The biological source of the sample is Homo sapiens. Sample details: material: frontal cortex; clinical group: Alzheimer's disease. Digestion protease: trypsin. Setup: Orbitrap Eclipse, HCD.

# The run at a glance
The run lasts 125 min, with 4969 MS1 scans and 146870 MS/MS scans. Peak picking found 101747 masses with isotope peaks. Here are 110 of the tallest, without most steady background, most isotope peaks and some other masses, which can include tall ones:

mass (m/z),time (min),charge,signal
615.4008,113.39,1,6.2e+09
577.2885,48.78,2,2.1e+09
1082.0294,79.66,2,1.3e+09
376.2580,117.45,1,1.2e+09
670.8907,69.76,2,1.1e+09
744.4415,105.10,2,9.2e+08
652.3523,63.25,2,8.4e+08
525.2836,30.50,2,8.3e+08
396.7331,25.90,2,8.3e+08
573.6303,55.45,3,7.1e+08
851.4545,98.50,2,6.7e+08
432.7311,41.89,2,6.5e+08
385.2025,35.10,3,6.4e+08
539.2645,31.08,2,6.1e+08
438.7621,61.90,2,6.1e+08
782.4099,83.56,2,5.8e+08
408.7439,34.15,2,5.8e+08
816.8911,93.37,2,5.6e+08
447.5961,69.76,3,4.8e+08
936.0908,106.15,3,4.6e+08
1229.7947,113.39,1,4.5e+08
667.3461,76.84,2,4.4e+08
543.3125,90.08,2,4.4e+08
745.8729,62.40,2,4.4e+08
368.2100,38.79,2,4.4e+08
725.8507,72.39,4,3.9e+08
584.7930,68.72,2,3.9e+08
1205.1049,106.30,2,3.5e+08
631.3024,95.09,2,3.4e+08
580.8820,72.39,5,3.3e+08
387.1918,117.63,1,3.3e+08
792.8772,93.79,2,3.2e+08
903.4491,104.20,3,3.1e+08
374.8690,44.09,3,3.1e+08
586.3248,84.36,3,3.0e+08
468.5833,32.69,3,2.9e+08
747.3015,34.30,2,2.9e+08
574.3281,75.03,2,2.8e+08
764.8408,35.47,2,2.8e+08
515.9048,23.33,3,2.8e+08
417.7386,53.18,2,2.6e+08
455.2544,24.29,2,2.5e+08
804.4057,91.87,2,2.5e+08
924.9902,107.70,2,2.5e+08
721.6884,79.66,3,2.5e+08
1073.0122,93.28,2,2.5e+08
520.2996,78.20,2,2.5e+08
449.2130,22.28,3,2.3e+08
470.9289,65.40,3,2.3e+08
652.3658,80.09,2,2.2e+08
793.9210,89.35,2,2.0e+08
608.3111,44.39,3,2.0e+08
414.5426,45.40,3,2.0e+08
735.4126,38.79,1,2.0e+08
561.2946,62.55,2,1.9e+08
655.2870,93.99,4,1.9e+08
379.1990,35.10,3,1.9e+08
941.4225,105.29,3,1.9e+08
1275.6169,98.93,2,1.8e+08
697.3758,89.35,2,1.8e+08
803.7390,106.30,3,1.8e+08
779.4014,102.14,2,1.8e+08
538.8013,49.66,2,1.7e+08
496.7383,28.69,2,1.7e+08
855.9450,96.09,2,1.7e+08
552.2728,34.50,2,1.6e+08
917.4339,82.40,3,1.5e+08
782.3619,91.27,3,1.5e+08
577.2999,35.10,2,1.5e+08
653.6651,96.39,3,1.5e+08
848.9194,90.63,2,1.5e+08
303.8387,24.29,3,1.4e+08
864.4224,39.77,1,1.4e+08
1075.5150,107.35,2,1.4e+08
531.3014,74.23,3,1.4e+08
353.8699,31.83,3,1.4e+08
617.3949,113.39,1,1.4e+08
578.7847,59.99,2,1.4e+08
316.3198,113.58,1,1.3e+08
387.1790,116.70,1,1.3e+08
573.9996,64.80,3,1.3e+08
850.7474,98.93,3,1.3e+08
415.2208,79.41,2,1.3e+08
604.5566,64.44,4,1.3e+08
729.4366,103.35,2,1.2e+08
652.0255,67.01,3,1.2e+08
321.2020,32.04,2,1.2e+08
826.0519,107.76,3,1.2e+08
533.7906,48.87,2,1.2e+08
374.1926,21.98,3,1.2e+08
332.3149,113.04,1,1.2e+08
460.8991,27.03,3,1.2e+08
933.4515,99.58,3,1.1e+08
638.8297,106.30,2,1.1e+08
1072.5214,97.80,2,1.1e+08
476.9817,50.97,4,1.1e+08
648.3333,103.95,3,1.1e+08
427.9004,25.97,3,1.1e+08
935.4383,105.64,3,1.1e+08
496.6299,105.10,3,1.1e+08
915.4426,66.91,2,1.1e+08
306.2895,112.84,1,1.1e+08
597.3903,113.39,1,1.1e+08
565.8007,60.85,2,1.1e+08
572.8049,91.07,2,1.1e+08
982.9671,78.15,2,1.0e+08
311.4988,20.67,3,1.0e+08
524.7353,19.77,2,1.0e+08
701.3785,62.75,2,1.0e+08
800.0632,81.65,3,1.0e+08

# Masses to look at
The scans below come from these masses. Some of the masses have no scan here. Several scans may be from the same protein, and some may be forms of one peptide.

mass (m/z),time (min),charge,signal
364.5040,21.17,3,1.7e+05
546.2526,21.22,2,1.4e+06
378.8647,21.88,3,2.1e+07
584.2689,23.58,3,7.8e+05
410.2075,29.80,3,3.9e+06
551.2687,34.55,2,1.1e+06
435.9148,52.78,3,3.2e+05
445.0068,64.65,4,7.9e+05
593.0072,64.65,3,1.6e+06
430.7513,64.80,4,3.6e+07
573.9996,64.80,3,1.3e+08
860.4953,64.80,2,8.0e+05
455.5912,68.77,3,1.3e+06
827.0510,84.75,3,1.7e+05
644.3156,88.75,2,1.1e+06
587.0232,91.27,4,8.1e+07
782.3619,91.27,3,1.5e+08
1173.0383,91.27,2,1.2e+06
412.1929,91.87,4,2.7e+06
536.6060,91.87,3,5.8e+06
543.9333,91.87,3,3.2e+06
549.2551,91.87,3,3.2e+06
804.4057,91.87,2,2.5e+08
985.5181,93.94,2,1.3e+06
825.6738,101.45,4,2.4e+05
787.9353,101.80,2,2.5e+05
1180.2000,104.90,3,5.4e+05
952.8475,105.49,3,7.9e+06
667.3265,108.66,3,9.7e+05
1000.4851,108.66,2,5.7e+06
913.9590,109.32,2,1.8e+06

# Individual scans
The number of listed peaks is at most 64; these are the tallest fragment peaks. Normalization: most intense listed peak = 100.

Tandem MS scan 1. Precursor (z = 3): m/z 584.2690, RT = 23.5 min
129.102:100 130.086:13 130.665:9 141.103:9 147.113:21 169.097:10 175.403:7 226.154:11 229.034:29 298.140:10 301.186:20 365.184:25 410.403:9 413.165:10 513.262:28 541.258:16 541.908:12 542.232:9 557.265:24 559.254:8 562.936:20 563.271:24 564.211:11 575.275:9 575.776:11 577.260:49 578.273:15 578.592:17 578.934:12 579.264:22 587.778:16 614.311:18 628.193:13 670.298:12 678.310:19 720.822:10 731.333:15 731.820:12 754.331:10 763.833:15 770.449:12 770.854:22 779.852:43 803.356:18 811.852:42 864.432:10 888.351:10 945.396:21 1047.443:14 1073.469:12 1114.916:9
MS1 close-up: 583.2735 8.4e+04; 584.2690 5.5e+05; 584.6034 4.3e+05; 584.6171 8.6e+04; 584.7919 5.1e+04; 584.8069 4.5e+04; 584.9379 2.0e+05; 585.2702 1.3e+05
Fragment matches: y1 +K 147.11 | y3 +AM[Oxidation] 365.18 | y5 +PD 577.26 | y6 +T 678.31 | y14^2 811.85 | b2 +KP 226.15 | b5 +AED 541.26 | b6 +E 670.30 | b8 +W[Dioxidation]G 945.40 | b9 +K 1073.47 | b10^2 +T 587.78 | y1-18 129.10 | y1-17 130.09 | y3-64 301.19 | y5-18 559.25 | y6-64 614.31 | y13-18^2 754.33 | y14-64^2 779.85 | b10-17^2 579.26 | b13-17^2 720.82 | a5 513.26 | prec-64^3 562.94 | prec-18^3 578.27 | prec-17^3 578.59 | internal PAE 298.14 | internal PAED 413.17 | prec-64^3 isotope 563.27
Suggested sequence: KPAEDEW[Dioxidation]GKTPDAM[Oxidation]K (85%)
Source protein: Ferritin light chain (FTL, P02792)

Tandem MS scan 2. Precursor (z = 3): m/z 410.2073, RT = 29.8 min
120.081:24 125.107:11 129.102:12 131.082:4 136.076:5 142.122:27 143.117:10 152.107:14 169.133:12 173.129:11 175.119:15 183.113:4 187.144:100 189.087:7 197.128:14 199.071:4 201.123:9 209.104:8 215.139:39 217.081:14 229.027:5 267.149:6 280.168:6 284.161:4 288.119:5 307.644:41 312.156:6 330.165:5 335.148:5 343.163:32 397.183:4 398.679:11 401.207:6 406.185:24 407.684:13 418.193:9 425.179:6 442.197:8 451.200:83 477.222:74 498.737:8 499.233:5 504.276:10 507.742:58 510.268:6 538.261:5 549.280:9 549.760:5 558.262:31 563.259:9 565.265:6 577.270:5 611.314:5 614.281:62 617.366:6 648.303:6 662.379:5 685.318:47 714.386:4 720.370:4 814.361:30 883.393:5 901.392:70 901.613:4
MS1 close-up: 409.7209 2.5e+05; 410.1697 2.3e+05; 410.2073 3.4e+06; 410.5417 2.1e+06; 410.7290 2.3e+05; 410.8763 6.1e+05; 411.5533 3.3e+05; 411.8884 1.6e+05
Fragment matches: y1 +R 175.12 | y2 +C[Carbamidomethyl] 335.15 | y3 +A 406.19 | y4 +A 477.22 | y5 +H 614.28 | y5^2 307.64 | y6 +A 685.32 | y6^2 343.16 | y7 +E 814.36 | y7^2 407.68 | y8 +S 901.39 | y8^2 451.20 | y9^2 +L 507.74 | y10^2 +T 558.26 | b2 +LT 215.14 | y7-18^2 398.68 | y8-18^2 442.20 | y9-18^2 498.74 | y9-17^2 499.23 | b2-18 197.13 | a2 187.14 | internal LS-28 173.13 | internal LS-18 183.11 | internal SE-28 189.09 | internal SE-18 199.07 | internal LS 201.12 | internal AH 209.10 | internal SE 217.08 | internal SEA 288.12 | internal LSE-18 312.16 | internal LSE 330.17 | internal SEAH 425.18
Suggested sequence: LTLSEAHAAC[Carbamidomethyl]R (99%)
Source protein: Hyaluronan and proteoglycan link protein 2 (HAPLN2, Q9GZV7)

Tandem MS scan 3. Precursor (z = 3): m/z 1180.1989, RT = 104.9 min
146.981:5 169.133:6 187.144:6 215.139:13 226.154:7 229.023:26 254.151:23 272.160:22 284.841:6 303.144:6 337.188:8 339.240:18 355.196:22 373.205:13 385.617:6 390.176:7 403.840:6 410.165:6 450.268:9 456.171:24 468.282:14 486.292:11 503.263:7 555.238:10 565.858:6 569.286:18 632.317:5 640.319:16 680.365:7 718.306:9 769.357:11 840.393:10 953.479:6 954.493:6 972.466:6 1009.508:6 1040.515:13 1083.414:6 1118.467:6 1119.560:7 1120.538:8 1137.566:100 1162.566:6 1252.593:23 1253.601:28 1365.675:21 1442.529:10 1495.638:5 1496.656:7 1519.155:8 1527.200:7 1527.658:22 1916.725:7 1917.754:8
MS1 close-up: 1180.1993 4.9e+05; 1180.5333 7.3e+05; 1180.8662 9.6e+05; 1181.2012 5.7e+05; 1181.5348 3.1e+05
Fragment matches: y2 +HF 303.14 | y3 +S 390.18 | y4 +L 503.26 | y5 +H 640.32 | y6 +E 769.36 | y7 +A 840.39 | y8 +L 953.48 | y10 +PS 1137.57 | y10^2 569.29 | y11 +D 1252.59 | y12 +L 1365.68 | b3 +LGT 272.16 | b5 +IT 486.29 | b11 1040.52 | y10-18 1119.56 | b3-18 254.15 | b5-18 468.28 | b7-18 680.37 | internal TI-28 187.14 | internal TI 215.14 | internal GTIT 373.21 | internal PDGAD 456.17 | internal PDGADV 555.24 | y11 isotope 1253.60
Suggested sequence: LGTITPDGADVYSYDEDDM[Oxidation]VLDPSLAEHLSHF (80%) / LGTITP[Oxidation]DGADVYSYDEDDMVLDPSLAEHLSHF (10%)
These differ only in where the modification sits.
Source protein: Ubiquitin carboxyl-terminal hydrolase 5 (USP5, P45974)

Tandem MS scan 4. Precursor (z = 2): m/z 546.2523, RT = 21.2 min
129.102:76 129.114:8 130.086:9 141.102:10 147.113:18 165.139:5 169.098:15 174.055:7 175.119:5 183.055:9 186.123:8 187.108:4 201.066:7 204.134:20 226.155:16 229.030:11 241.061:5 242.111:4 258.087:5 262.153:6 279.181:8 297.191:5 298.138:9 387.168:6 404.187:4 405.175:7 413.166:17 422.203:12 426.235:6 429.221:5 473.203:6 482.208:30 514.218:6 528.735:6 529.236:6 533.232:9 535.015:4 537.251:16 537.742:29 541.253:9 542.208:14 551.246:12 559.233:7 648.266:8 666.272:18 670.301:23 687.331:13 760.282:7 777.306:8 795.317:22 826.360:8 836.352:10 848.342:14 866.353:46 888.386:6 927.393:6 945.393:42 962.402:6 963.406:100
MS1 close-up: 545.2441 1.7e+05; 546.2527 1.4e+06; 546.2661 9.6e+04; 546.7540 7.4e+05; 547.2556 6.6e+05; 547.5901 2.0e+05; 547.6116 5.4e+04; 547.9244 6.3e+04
Compared with scan 1, this peptide measures about 659.30 Da lighter. Shared peaks include scan 1's b2, b6, b8 and y1. Moved by the same mass, divided by the ion's charge: that scan's y14^2 to 482.21 (y8^2 here).
Fragment matches: y1 +K 147.11 | y2 +G 204.13 | y3 +W[Dioxidation] 422.20 | y4 +E 551.25 | y5 +D 666.27 | y6 +E 795.32 | y7 +A 866.35 | y8 +P 963.41 | y8^2 482.21 | b2 +KP 226.16 | b3 +A 297.19 | b4 +E 426.24 | b6 +DE 670.30 | b8 +W[Dioxidation]G 945.39 | b8^2 473.20 | y1-18 129.10 | y1-17 130.09 | y2-18 186.12 | y2-17 187.11 | y3-17 405.18 | y4-18 533.23 | y5-18 648.27 | y6-18 777.31 | y7-18 848.34 | b3-18 279.18 | b8-18 927.39 | prec-18^2 537.25 | prec-17^2 537.74 | internal PA-28 141.10 | internal PA 169.10 | internal PAE 298.14 | internal PAED 413.17 | internal PAEDE 542.21 | internal PAEDEW[Dioxidation] 760.28
Suggested sequence: KPAEDEW[Dioxidation]GK (90%)
Source protein: Ferritin light chain (FTL, P02792)

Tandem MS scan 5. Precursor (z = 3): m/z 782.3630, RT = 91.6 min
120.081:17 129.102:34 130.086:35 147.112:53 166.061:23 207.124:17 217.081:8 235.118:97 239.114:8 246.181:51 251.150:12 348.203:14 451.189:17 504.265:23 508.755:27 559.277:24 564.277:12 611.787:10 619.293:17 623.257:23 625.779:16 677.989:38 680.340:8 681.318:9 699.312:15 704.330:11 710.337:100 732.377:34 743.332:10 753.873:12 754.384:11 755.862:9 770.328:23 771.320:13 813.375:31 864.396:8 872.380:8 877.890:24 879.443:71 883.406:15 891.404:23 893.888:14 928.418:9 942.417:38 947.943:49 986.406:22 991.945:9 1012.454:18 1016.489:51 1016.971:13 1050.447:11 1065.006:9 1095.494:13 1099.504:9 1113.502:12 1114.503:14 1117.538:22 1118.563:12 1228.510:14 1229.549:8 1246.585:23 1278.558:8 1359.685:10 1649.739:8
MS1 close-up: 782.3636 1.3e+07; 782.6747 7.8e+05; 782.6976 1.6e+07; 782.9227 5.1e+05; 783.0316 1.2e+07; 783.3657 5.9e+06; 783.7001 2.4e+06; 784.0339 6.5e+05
Fragment matches: y1 +K 147.11 | y2 +V 246.18 | y4 +EE 504.27 | y5 +D 619.29 | y6 +L 732.38 | y7 +F 879.44 | y8 +H 1016.49 | y8^2 508.76 | y9 +T 1117.54 | y9^2 559.28 | y10 +E 1246.59 | y11 +L 1359.69 | y11^2 680.34 | y12^2 +F 753.87 | y14^2 +C[Carbamidomethyl]D 891.40 | y15^2 +L 947.94 | y16^3 +H 677.99 | y17^2 +P 1065.01 | y17^3 710.34 | b2 +TD 217.08 | b4 +PH 451.19 | b5 +L 564.28 | b8 +C[Carbamidomethyl]DF 986.41 | b10 +LE 1228.51 | b17^2 1050.45 | y1-18 129.10 | y1-17 130.09 | y10-17 1229.55 | y18-18^2 1113.50 | internal PH-28 207.12 | internal PH 235.12 | internal TH 239.11 | internal HL 251.15 | internal PHL 348.20 | internal PHLC[Carbamidomethyl]D 623.26 | internal PHLC[Carbamidomethyl]DF 770.33 | imm(F) 120.08
Suggested sequence: TDPHLC[Carbamidomethyl]DFLETHFLDEEVK (99%)
Source protein: Ferritin light chain (FTL, P02792)

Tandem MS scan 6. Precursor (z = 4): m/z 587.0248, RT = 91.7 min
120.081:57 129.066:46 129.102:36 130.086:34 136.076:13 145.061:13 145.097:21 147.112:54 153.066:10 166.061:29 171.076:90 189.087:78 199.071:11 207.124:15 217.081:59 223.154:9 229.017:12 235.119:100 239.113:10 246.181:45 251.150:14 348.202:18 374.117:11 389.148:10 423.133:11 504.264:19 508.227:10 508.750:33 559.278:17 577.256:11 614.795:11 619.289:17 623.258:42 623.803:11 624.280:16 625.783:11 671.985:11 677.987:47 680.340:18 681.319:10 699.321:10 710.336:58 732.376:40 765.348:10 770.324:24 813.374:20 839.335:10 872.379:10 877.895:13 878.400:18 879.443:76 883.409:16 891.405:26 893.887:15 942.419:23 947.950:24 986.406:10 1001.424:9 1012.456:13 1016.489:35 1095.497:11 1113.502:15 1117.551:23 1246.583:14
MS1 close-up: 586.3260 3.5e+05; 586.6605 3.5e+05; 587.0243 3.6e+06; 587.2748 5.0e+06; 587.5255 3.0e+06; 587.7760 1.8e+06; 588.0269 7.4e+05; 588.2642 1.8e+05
The same neutral mass as scan 5, at another charge and at about the same time. Recurring here: scan 5's y9, y9^2, y10, y11^2, y14^2, y15^2, y16^3 and y17^3.
Fragment matches: y1 +K 147.11 | y2 +V 246.18 | y4 +EE 504.26 | y5 +D 619.29 | y6 +L 732.38 | y7 +F 879.44 | y8 +H 1016.49 | y8^2 508.75 | y9 +T 1117.55 | y9^2 559.28 | y10 +E 1246.58 | y10^2 623.80 | y11^2 +L 680.34 | y14^2 +C[Carbamidomethyl]DF 891.41 | y15^2 +L 947.95 | y16^3 +H 677.99 | y17^3 +P 710.34 | b2 +TD 217.08 | b7 839.34 | b8 +F 986.41 | y1-18 129.10 | y1-17 130.09 | y10-18^2 614.80 | y18-18^2 1113.50 | b2-18 199.07 | a2 189.09 | internal PH-28 207.12 | internal HL-28 223.15 | internal PH 235.12 | internal TH 239.11 | internal HL 251.15 | internal PHL 348.20 | internal DEE 374.12 | internal LC[Carbamidomethyl]D 389.15 | internal C[Carbamidomethyl]DF 423.13 | internal PHLC[Carbamidomethyl]D 623.26 | internal PHLC[Carbamidomethyl]DF 770.32 | imm(F) 120.08
Suggested sequence: TDPHLC[Carbamidomethyl]DFLETHFLDEEVK (99%)
Source protein: Ferritin light chain (FTL, P02792)

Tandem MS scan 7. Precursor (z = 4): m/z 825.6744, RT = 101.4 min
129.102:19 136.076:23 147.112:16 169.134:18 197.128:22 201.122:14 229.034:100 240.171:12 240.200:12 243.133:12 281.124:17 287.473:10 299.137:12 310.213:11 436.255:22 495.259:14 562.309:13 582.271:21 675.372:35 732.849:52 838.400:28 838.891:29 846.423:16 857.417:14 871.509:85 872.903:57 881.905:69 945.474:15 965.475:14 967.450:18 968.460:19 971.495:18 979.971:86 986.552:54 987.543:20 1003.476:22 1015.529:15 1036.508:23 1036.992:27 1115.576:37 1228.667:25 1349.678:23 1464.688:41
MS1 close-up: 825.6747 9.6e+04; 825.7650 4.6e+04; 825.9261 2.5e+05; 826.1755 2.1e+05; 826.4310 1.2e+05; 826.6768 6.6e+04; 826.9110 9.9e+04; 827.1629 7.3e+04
Fragment matches: y1 +K 147.11 | y5 562.31 | y8 +PVL 871.51 | y8^2 436.26 | y9 +D 986.55 | y10 +E 1115.58 | y11 +L 1228.67 | b9 967.45 | b12 +PWV 1349.68 | b13 +D 1464.69 | b13^2 732.85 | b15^2 +PN 838.40 | b16^2 +S 881.91 | b18^2 +PV 979.97 | b19^2 +L 1036.51 | y1-18 129.10 | y2-17 201.12 | b16-18^2 872.90 | internal PV-28 169.13 | internal PV 197.13 | internal LE 243.13 | internal PNS-18 281.12 | internal PNS 299.14 | internal PVL 310.21 | internal PNSPV 495.26 | b9 isotope 968.46
Suggested sequence: SALGSHREEPWVDPNSPVLLEDPVLC[Carbamidomethyl]ALAK (90%)
Source protein: Aldo-keto reductase family 1 member C1 (AKR1C1, Q04828) (or a close relative)

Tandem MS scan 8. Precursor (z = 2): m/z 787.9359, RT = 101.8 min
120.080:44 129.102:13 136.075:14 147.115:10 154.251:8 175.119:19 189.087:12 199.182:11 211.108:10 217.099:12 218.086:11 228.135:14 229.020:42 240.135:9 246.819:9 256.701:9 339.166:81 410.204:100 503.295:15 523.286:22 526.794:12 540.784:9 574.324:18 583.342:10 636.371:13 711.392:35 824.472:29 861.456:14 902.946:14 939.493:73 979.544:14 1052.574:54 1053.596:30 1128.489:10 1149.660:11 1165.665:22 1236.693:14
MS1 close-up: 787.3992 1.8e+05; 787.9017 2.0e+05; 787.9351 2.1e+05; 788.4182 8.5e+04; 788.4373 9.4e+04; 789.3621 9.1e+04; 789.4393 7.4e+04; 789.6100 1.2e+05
Fragment matches: y1 +R 175.12 | y5 503.30 | y6 +A 574.32 | y7 +H 711.39 | y8 +L 824.47 | y9 +D 939.49 | y10 +L 1052.57 | y10^2 526.79 | y11 +L 1165.67 | y11^2 583.34 | y12 +A 1236.69 | b2 +LN 228.14 | b3 +Q[Ammonia-loss] 339.17 | b4 +A 410.20 | b5 +L 523.29 | b6 +L 636.37 | b2-17 211.11
Suggested sequence: LNQ[Ammonia-loss]ALLDLHALGSAR (60%) / LN[Ammonia-loss]QALLDLHALGSAR (15%)
These differ only in where the modification sits.
Source protein: Ferritin light chain (FTL, P02792), if the peptide is right

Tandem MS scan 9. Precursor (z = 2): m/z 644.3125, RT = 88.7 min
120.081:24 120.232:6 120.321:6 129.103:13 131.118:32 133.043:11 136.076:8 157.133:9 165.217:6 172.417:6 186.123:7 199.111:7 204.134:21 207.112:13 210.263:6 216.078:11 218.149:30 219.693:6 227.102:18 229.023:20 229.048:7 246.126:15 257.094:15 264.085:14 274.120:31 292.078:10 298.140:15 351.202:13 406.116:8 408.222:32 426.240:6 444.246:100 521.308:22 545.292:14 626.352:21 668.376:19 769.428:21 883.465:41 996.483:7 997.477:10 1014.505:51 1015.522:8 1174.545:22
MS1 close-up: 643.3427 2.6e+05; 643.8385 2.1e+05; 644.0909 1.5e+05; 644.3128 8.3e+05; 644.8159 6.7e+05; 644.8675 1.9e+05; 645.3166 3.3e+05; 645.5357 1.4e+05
Fragment matches: y2 +GK 204.13 | y3 +F 351.20 | y4 +G 408.22 | y5 +L 521.31 | y6 +F 668.38 | y7 +T 769.43 | y8 +N 883.47 | y9 +M 1014.51 | y10 +C[Carbamidomethyl] 1174.55 | b2 +IC[Carbamidomethyl] 274.12 | y1-18 129.10 | y2-18 186.12 | y9-17 997.48 | a2 246.13 | internal C[Carbamidomethyl]M-28 264.09 | internal C[Carbamidomethyl]M 292.08 | imm(F) 120.08 | imm(C(cam)) 133.04
Suggested sequence: IC[Carbamidomethyl]MNTFLGFGK (99%)
Source protein: Ubiquitin carboxyl-terminal hydrolase 5 (USP5, P45974)

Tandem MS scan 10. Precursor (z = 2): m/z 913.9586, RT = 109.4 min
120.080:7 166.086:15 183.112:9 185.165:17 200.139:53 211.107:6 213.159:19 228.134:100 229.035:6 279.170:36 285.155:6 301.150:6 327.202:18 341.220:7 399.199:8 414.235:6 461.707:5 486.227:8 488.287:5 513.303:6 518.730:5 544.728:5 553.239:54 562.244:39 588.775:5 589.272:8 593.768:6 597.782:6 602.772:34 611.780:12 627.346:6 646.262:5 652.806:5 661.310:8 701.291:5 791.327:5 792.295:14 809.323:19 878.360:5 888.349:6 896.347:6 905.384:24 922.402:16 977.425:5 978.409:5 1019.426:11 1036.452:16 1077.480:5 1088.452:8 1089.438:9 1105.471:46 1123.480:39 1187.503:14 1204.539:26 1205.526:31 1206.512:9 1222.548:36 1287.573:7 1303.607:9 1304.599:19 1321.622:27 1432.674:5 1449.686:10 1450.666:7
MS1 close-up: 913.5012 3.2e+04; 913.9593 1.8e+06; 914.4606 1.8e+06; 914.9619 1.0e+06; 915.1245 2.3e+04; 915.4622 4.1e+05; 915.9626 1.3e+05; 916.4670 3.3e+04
Fragment matches: y1 +F 166.09 | y2 +L 279.17 | b2 +NL 228.13 | b3 +G 285.16 | b4 +N 399.20 | b5 +S 486.23 | b6 +C[Carbamidomethyl] 646.26 | b7 +Y 809.32 | b8 +L 922.40 | b9 +N 1036.45 | b10 +S 1123.48 | b11 +V 1222.55 | b12 +V 1321.62 | b13 +Q 1449.69 | y4-18 488.29 | b2-17 211.11 | b7-17 792.30 | b8-17 905.38 | b9-17 1019.43 | b10-18 1105.47 | b11-18 1204.54 | b11-17 1205.53 | b12-18 1303.61 | b12-17 1304.60 | a2 200.14 | internal VL-28 185.17 | internal VL 213.16 | internal NSV 301.15 | internal VVQ 327.20 | internal QVL 341.22 | internal LNSV 414.24 | imm(F) 120.08
Suggested sequence: NLGNSC[Carbamidomethyl]YLNSVVQVLF (99%)
Source protein: Ubiquitin carboxyl-terminal hydrolase 5 (USP5, P45974)

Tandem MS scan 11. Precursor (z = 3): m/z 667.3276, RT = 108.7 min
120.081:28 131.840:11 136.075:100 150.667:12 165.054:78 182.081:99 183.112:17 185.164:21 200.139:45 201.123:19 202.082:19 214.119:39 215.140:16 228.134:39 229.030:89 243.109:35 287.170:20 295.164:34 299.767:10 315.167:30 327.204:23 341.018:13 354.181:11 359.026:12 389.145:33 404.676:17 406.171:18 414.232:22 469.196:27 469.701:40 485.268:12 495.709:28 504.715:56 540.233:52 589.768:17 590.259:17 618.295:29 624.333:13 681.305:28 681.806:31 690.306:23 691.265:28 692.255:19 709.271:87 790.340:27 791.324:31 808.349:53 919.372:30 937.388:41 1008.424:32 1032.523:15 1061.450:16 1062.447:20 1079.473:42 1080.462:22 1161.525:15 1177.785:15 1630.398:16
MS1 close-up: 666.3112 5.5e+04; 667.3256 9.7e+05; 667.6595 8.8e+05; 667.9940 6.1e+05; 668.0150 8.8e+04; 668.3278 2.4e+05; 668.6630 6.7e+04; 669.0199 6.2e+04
Fragment matches: y1 +Y 182.08 | y2 +L 295.16 | b2 +QN 243.11 | b3 +Y 406.17 | b6 +STD 709.27 | b7 +V 808.35 | b8 +E 937.39 | b9 +A 1008.42 | b10 +A 1079.47 | b3-17 389.15 | b6-18 691.27 | b6-17 692.26 | b7-18 790.34 | b7-17 791.32 | b8-18 919.37 | b10-18 1061.45 | b10-17 1062.45 | internal SL-18 183.11 | internal NL-28 200.14 | internal SL 201.12 | internal NS 202.08 | internal VN 214.12 | internal NL 228.13 | internal NSL 315.17 | internal LVN 327.20 | internal VNSL 414.23 | imm(Y) 136.08
Suggested sequence: QNYSTDVEAAVNSLVNLY (90%)
Source protein: Ferritin light chain (FTL, P02792)

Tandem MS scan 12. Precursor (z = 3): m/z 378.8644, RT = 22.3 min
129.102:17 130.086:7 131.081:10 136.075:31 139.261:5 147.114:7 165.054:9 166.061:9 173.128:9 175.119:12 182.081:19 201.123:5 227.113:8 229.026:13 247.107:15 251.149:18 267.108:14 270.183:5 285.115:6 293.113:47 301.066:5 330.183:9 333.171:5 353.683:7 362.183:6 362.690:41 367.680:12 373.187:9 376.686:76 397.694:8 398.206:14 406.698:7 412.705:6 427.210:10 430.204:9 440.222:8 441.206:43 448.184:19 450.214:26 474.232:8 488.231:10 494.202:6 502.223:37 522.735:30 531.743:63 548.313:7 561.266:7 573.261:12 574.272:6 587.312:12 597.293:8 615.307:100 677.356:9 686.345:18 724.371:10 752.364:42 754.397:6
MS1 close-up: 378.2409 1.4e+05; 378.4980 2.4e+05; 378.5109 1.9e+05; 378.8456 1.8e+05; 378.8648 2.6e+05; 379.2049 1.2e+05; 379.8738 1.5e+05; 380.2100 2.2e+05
Fragment matches: no assignments
Suggested sequence: no peptide assigned

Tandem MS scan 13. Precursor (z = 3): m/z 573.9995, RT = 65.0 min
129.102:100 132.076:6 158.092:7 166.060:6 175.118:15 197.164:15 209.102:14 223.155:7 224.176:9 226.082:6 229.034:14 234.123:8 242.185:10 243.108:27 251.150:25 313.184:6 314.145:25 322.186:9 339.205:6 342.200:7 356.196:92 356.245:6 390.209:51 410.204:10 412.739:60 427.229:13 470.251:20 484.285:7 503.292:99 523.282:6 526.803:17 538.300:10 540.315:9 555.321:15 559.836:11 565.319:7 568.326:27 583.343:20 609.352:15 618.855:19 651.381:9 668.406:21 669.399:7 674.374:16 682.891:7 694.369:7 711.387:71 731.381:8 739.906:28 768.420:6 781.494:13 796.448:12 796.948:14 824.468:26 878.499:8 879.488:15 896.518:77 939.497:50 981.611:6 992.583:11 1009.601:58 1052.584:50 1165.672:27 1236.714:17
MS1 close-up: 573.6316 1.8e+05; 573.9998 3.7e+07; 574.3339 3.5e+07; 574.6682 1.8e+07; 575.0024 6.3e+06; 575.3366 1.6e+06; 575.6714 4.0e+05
Fragment matches: y1 +R 175.12 | y4 +GSA 390.21 | y5 +L 503.29 | y7 +HA 711.39 | y7^2 356.20 | y8 +L 824.47 | y8^2 412.74 | y9 +D 939.50 | y9^2 470.25 | y10 +L 1052.58 | y10^2 526.80 | y11 +L 1165.67 | y11^2 583.34 | y12 +A 1236.71 | y12^2 618.86 | y13^2 +Q 682.89 | y14^2 +N 739.91 | y15^2 +L 796.45 | b2 +KL 242.19 | b4 +NQ 484.29 | b5 +A 555.32 | b6 +L 668.41 | b7 +L 781.49 | b8 +D 896.52 | b9 +L 1009.60 | b11^2 +HA 609.35 | y1-17 158.09 | y7-17 694.37 | y13-17^2 674.37 | b2-18 224.18 | b3-17 339.21 | b5-17 538.30 | b6-17 651.38 | b8-18 878.50 | b8-17 879.49 | b9-17 992.58 | b10-17^2 565.32 | a9 981.61 | prec-17^3 568.33 | internal HA 209.10 | internal LH-28 223.16 | internal NQ 243.11 | internal LH 251.15 | internal QAL 313.18 | internal NQA 314.15 | internal LHA 322.19 | internal LLD 342.20 | internal LNQA 427.23 | y15^2 isotope 796.95
Suggested sequence: KLNQALLDLHALGSAR (99%)
Source protein: Ferritin light chain (FTL, P02792)

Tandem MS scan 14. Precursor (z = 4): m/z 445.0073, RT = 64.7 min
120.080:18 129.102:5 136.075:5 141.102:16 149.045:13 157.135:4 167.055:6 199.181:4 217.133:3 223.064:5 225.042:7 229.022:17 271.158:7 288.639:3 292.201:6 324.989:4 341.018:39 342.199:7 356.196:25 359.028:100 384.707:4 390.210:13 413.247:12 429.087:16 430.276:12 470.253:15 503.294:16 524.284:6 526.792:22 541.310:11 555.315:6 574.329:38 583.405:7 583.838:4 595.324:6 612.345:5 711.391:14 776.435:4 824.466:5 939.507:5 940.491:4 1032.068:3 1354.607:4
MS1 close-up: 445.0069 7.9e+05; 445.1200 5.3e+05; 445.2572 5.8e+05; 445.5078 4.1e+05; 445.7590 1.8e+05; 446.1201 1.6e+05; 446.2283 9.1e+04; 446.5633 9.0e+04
Compared with scan 13, the neutral mass is about 57.02 Da heavier. The peaks in common include that scan's y4, y5, y7, y7^2, y8, y9, y9^2 and y10^2. Shifted by that mass: that scan's b4 to 541.31, b5 to 612.35.
Fragment matches: y4 390.21 | y5 +L 503.29 | y6 +A 574.33 | y7 +H 711.39 | y7^2 356.20 | y8 +L 824.47 | y9 +D 939.51 | y9^2 470.25 | y10^2 +L 526.79 | b3 +[Carbamidomethyl]-KLN 413.25 | b4 +Q 541.31 | b4^2 271.16 | b5 +A 612.35 | b2-18^2 141.10 | b4-17 524.28 | b5-17 595.32 | internal LLD 342.20
Suggested sequence: [Carbamidomethyl]-KLNQALLDLHALGSAR (55%) / K[Carbamidomethyl]LNQALLDLHALGSAR (5%)
These differ only in where the modification sits.
Source protein: Ferritin light chain (FTL, P02792), if the peptide is right

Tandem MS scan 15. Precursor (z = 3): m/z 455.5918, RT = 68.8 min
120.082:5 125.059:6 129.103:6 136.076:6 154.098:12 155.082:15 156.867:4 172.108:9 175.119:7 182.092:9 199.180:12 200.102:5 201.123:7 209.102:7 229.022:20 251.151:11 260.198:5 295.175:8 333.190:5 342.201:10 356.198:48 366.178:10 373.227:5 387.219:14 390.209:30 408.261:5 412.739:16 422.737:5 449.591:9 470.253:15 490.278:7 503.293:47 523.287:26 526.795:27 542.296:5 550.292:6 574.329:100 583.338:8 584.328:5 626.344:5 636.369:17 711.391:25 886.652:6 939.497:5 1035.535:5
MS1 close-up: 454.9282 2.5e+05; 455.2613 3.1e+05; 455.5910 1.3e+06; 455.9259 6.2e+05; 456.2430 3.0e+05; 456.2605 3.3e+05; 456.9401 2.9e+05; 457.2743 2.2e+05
Against scan 13, this peptide measures about 355.22 Da lighter. Recurring here: scan 13's y5, y7, y7^2, y8^2, y9, y9^2, y10^2 and y11^2. Shifted by that mass: scan 13's b5 to 200.10 (b2 here).
Fragment matches: y1 +R 175.12 | y3 +SA 333.19 | y4 +G 390.21 | y5 +L 503.29 | y6 +A 574.33 | y7 +H 711.39 | y7^2 356.20 | y8^2 +L 412.74 | y9 +D 939.50 | y9^2 470.25 | y10^2 +L 526.80 | y11^2 +L 583.34 | b2 +QA 200.10 | b2-18 182.09 | b3-18 295.18 | b4-18 408.26 | b5-18 523.29 | b6-18 636.37 | b7-18^2 387.22 | b8-18^2 422.74 | a2 172.11 | prec-18^3 449.59 | internal HA 209.10 | internal LH 251.15 | internal LLD 342.20 | internal DLH 366.18
Suggested sequence: QALLDLHALGSAR (99%)
Source protein: Ferritin light chain (FTL, P02792)

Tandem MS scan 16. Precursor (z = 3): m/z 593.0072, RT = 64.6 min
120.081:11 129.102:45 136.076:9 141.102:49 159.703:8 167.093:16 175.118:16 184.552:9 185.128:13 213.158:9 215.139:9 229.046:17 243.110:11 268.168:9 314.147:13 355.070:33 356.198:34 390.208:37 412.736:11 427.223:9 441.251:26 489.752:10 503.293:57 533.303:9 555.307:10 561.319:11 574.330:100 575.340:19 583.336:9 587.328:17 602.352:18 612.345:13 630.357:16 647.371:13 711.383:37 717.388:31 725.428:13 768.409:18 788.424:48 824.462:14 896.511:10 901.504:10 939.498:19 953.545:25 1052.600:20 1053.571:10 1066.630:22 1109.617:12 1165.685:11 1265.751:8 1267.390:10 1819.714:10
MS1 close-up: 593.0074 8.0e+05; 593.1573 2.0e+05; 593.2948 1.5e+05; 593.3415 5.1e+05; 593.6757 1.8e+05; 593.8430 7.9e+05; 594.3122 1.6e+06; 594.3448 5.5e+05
Fragment matches: no assignments
Suggested sequence: not identified

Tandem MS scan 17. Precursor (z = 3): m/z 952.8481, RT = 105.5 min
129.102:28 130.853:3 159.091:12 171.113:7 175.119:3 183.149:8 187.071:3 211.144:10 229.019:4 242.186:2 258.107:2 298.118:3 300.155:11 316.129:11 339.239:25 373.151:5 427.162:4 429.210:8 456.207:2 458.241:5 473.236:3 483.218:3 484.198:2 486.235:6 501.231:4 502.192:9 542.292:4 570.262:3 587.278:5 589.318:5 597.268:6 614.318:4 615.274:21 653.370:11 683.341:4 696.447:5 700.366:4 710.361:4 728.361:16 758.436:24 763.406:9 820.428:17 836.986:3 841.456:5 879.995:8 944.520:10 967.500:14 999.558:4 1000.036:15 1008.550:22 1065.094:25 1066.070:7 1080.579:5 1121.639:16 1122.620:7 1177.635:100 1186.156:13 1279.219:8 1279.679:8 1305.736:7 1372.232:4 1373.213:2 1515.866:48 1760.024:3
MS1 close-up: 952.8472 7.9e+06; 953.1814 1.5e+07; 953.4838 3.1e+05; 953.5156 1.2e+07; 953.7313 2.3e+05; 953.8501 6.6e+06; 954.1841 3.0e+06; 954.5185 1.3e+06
Fragment matches: y1 +R 175.12 | y7 763.41 | y8 +G 820.43 | y9 +F 967.50 | y10 +L 1080.58 | y11 +P 1177.64 | y11^2 589.32 | y12 +K 1305.74 | y12^2 653.37 | y14 +PL 1515.87 | y14^2 758.44 | y17^2 +SGV 880.00 | y18^2 +E 944.52 | y19^2 +Q 1008.55 | y20^2 +I 1065.09 | y21^2 +L 1121.64 | y22^2 +E 1186.16 | y25^2 +GEW 1372.23 | b2 +IG 171.11 | b3 +E 300.16 | b4 +W 486.24 | b5 +E 615.27 | b6 +L 728.36 | b7 +I 841.46 | y19-17^2 1000.04 | b5-18 597.27 | b6-18 710.36 | a4 458.24 | a5 587.28 | a6 700.37 | internal PL-28 183.15 | internal GE 187.07 | internal PL 211.14 | internal LK 242.19 | internal QE 258.11 | internal EW-18 298.12 | internal EW 316.13 | internal PLK 339.24 | internal GEW 373.15 | internal GEWE 502.19 | internal PLKPLF 696.45 | imm(W) 159.09
Suggested sequence: IGEWELIQESGVPLKPLFGPGYTGIR (99%)
Source protein: Ubiquitin carboxyl-terminal hydrolase 5 (USP5, P45974)

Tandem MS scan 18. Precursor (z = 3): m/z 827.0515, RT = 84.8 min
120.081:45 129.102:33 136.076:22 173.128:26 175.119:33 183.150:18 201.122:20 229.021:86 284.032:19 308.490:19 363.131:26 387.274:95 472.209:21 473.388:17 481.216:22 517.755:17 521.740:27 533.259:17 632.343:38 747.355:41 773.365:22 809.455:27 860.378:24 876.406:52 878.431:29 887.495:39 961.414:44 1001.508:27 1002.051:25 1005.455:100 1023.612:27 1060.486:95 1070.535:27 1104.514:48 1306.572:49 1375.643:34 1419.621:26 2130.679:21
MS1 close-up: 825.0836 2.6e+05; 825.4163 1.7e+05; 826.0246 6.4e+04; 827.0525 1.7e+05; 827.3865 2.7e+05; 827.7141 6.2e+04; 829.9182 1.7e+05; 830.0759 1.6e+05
Fragment matches: y1 +R 175.12 | y6 632.34 | y7 +D 747.36 | y8 +E 876.41 | y9 +E 1005.46 | y10 +V 1104.51 | y12 +SD 1306.57 | b8 860.38 | b9 +T 961.41 | b9^2 481.22 | b10 +V 1060.49 | b13 +ISD 1375.64 | b9-18^2 472.21 | b10-18^2 521.74 | internal TV-28 173.13 | internal TV 201.12
Suggested sequence: ERVDDSTGTVISDVEEDAGELSR (90%)
Source protein: Afadin- and alpha-actinin-binding protein (SSX2IP, Q9Y2D8)

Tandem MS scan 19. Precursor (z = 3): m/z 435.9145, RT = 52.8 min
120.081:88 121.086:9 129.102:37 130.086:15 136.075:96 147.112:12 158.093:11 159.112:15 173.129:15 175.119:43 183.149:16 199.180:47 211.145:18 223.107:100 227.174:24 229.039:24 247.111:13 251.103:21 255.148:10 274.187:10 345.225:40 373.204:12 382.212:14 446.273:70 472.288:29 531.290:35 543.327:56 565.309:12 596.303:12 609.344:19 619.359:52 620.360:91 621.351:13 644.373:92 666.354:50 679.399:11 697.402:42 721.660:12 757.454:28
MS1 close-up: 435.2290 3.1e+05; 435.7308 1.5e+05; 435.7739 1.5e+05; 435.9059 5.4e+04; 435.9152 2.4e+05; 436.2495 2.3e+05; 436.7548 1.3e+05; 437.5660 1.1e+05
Fragment matches: y1 +R 175.12 | y3 +GI 345.23 | y4 +T 446.27 | y5 +Y 609.34 | y6 +G 666.35 | y7^2 +P 382.21 | b5 543.33 | b7 +PG 697.40 | y1-17 158.09 | y7-18^2 373.20 | b7-18 679.40 | internal PL-28 183.15 | internal PL 211.15 | imm(F) 120.08 | imm(Y) 136.08
Suggested sequence: KPLFGPGYTGIR (99%)
Source protein: Ubiquitin carboxyl-terminal hydrolase 5 (USP5, P45974)

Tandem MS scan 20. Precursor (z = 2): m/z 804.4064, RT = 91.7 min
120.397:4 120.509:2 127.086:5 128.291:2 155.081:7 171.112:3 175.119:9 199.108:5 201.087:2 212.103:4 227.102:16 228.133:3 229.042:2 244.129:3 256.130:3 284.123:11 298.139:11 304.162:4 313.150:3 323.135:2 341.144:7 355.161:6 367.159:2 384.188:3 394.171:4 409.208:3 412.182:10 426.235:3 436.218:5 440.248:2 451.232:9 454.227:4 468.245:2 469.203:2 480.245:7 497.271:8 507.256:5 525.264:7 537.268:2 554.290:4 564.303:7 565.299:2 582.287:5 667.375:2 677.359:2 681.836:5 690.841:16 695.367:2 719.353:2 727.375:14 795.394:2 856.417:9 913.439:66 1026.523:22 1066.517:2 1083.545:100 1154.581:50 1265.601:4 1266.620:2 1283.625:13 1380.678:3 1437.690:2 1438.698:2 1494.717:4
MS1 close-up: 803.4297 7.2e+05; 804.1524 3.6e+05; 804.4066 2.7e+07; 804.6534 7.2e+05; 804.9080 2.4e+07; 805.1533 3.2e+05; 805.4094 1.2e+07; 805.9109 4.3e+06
Fragment matches: y1 +R 175.12 | y2 +E 304.16 | y3 +F 451.23 | y5 +YL 727.38 | y6 +E 856.42 | y7 +G 913.44 | y8 +L 1026.52 | y9 +G 1083.55 | y10 +A 1154.58 | y11 +E 1283.63 | y12 +P 1380.68 | y12^2 690.84 | y13 +G 1437.69 | y13^2 719.35 | y14 +G 1494.72 | b2 +LG 171.11 | b3 +G 228.13 | b5 +PE 454.23 | b6 +A 525.26 | b7 +G 582.29 | b8 +L 695.37 | y9-17 1066.52 | y12-18^2 681.84 | b5-18 436.22 | b6-18 507.26 | b8-18 677.36 | a5 426.24 | a6 497.27 | a7 554.29 | a8 667.38 | prec-18^2 795.39 | internal GP-28 127.09 | internal GP 155.08 | internal PE-28 199.11 | internal EA 201.09 | internal GGP 212.10 | internal PE 227.10 | internal GPE 284.12 | internal PEA 298.14 | internal GGPE 341.14 | internal GPEA 355.16 | internal PEAGL 468.25 | y13 isotope 1438.70
Suggested sequence: LGGPEAGLGEYLFER (99%)
Source protein: Ferritin light chain (FTL, P02792)

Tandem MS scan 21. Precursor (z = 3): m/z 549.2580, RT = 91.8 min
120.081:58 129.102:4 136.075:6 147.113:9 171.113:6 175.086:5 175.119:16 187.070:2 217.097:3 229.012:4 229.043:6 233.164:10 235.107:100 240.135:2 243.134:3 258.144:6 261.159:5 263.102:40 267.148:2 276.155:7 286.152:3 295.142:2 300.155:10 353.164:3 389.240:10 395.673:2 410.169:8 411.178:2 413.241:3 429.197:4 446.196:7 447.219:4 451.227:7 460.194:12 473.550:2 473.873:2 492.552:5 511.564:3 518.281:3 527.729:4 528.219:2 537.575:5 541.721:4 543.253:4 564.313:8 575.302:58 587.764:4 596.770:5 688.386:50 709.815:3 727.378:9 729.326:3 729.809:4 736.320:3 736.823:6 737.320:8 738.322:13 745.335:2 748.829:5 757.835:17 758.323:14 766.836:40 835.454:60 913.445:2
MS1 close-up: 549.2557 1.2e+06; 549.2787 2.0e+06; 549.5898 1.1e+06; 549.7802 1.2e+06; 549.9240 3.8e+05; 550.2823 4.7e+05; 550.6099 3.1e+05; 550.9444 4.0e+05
Against scan 20, the neutral mass is about 37.95 Da heavier. Recurring here: scan 20's b2, y1, y3, y5 and y7. Shifted by that mass, divided by the ion's charge: scan 20's y12^2 to 709.82, y13^2 to 738.32.
Fragment matches: y1 +R 175.12 | y3 +FE 451.23 | y4 +L 564.31 | y5 +Y 727.38 | y7 +GE 913.45 | y12^2 709.82 | y12^3 473.55 | y13^2 +G 738.32 | y13^3 492.55 | y14^2 +G 766.84 | y14^3 511.56 | b2 +LG 171.11 | y2-18 286.15 | y13-18^2 729.33 | y13-17^2 729.81 | y14-18^2 757.84 | y14-17^2 758.32 | prec-18^3 543.25 | internal LGE 300.16 | imm(F) 120.08 | imm(Y) 136.08
Suggested sequence: LGGPEAGLGEYLFER and a potassium ion in place of a proton (+37.956 Da), position not fixed by the fragments (90%)
Source protein: Ferritin light chain (FTL, P02792)

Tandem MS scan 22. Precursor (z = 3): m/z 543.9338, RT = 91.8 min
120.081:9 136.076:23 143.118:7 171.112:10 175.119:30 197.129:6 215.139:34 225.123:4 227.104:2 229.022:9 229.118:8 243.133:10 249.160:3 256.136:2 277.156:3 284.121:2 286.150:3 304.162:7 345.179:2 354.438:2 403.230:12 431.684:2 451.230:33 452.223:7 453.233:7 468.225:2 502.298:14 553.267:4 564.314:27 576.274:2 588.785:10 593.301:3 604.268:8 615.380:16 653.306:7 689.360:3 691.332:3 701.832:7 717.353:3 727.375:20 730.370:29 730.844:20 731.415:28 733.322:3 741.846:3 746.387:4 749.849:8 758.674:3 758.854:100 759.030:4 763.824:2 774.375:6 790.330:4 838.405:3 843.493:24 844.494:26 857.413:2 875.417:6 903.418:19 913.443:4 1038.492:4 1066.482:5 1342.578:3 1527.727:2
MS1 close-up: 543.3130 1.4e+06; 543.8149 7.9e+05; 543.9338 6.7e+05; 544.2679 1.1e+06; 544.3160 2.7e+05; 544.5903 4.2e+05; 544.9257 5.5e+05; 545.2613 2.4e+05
Fragment matches: no assignments
Suggested sequence: no peptide assigned

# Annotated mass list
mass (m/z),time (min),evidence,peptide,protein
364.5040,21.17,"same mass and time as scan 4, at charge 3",KPAEDEW[Dioxidation]GK,FTL
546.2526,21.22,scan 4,KPAEDEW[Dioxidation]GK,FTL
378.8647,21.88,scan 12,unlabelled,-
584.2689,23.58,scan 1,KPAEDEW[Dioxidation]GKTPDAM[Oxidation]K,FTL
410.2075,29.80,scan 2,LTLSEAHAAC[Carbamidomethyl]R,HAPLN2
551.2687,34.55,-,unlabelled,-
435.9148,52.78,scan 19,KPLFGPGYTGIR,USP5
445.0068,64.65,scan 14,[Carbamidomethyl]-KLNQALLDLHALGSAR (uncertain),"FTL, if the peptide is right"
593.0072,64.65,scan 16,unlabelled,-
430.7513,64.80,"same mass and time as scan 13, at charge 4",KLNQALLDLHALGSAR,FTL
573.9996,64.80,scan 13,KLNQALLDLHALGSAR,FTL
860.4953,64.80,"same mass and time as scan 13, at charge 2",KLNQALLDLHALGSAR,FTL
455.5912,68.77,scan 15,QALLDLHALGSAR,FTL
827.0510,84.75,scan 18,ERVDDSTGTVISDVEEDAGELSR,SSX2IP
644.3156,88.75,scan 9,IC[Carbamidomethyl]MNTFLGFGK,USP5
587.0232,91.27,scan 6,TDPHLC[Carbamidomethyl]DFLETHFLDEEVK,FTL
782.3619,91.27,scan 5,TDPHLC[Carbamidomethyl]DFLETHFLDEEVK,FTL
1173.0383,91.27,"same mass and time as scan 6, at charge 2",TDPHLC[Carbamidomethyl]DFLETHFLDEEVK,FTL
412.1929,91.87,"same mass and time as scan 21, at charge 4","LGGPEAGLGEYLFER, carrying a potassium ion in place of a proton (+37.956 Da) at an undetermined site",FTL
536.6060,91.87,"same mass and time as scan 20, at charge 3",LGGPEAGLGEYLFER,FTL
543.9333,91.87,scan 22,unlabelled,-
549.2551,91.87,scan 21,"LGGPEAGLGEYLFER and a potassium ion in place of a proton (+37.956 Da), position not fixed by the fragments",FTL
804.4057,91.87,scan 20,LGGPEAGLGEYLFER,FTL
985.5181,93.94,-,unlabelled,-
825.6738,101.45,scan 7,SALGSHREEPWVDPNSPVLLEDPVLC[Carbamidomethyl]ALAK,AKR1C1 (or a close relative)
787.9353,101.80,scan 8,LNQ[Ammonia-loss]ALLDLHALGSAR (uncertain),"FTL, if the peptide is right"
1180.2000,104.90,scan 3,LGTITPDGADVYSYDEDDM[Oxidation]VLDPSLAEHLSHF (site uncertain),USP5
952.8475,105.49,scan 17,IGEWELIQESGVPLKPLFGPGYTGIR,USP5
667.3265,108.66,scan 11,QNYSTDVEAAVNSLVNLY,FTL
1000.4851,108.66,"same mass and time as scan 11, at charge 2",QNYSTDVEAAVNSLVNLY,FTL
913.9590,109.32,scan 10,NLGNSC[Carbamidomethyl]YLNSVVQVLF,USP5

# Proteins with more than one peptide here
- Scans 1, 4, 5, 6, 11, 13, 15, 20 and 21: 7 peptides of Ferritin light chain (FTL, P02792). These scans cover residues 7-24, 84-98, 106-140 and 155-169 of its 175 residues. Scans 8 and 14 may belong here too.
- Scans 3, 9, 10, 17 and 19: 5 peptides of Ubiquitin carboxyl-terminal hydrolase 5 (USP5, P45974). These scans cover residues 45-55, 248-279 and 304-345 of its 858 residues.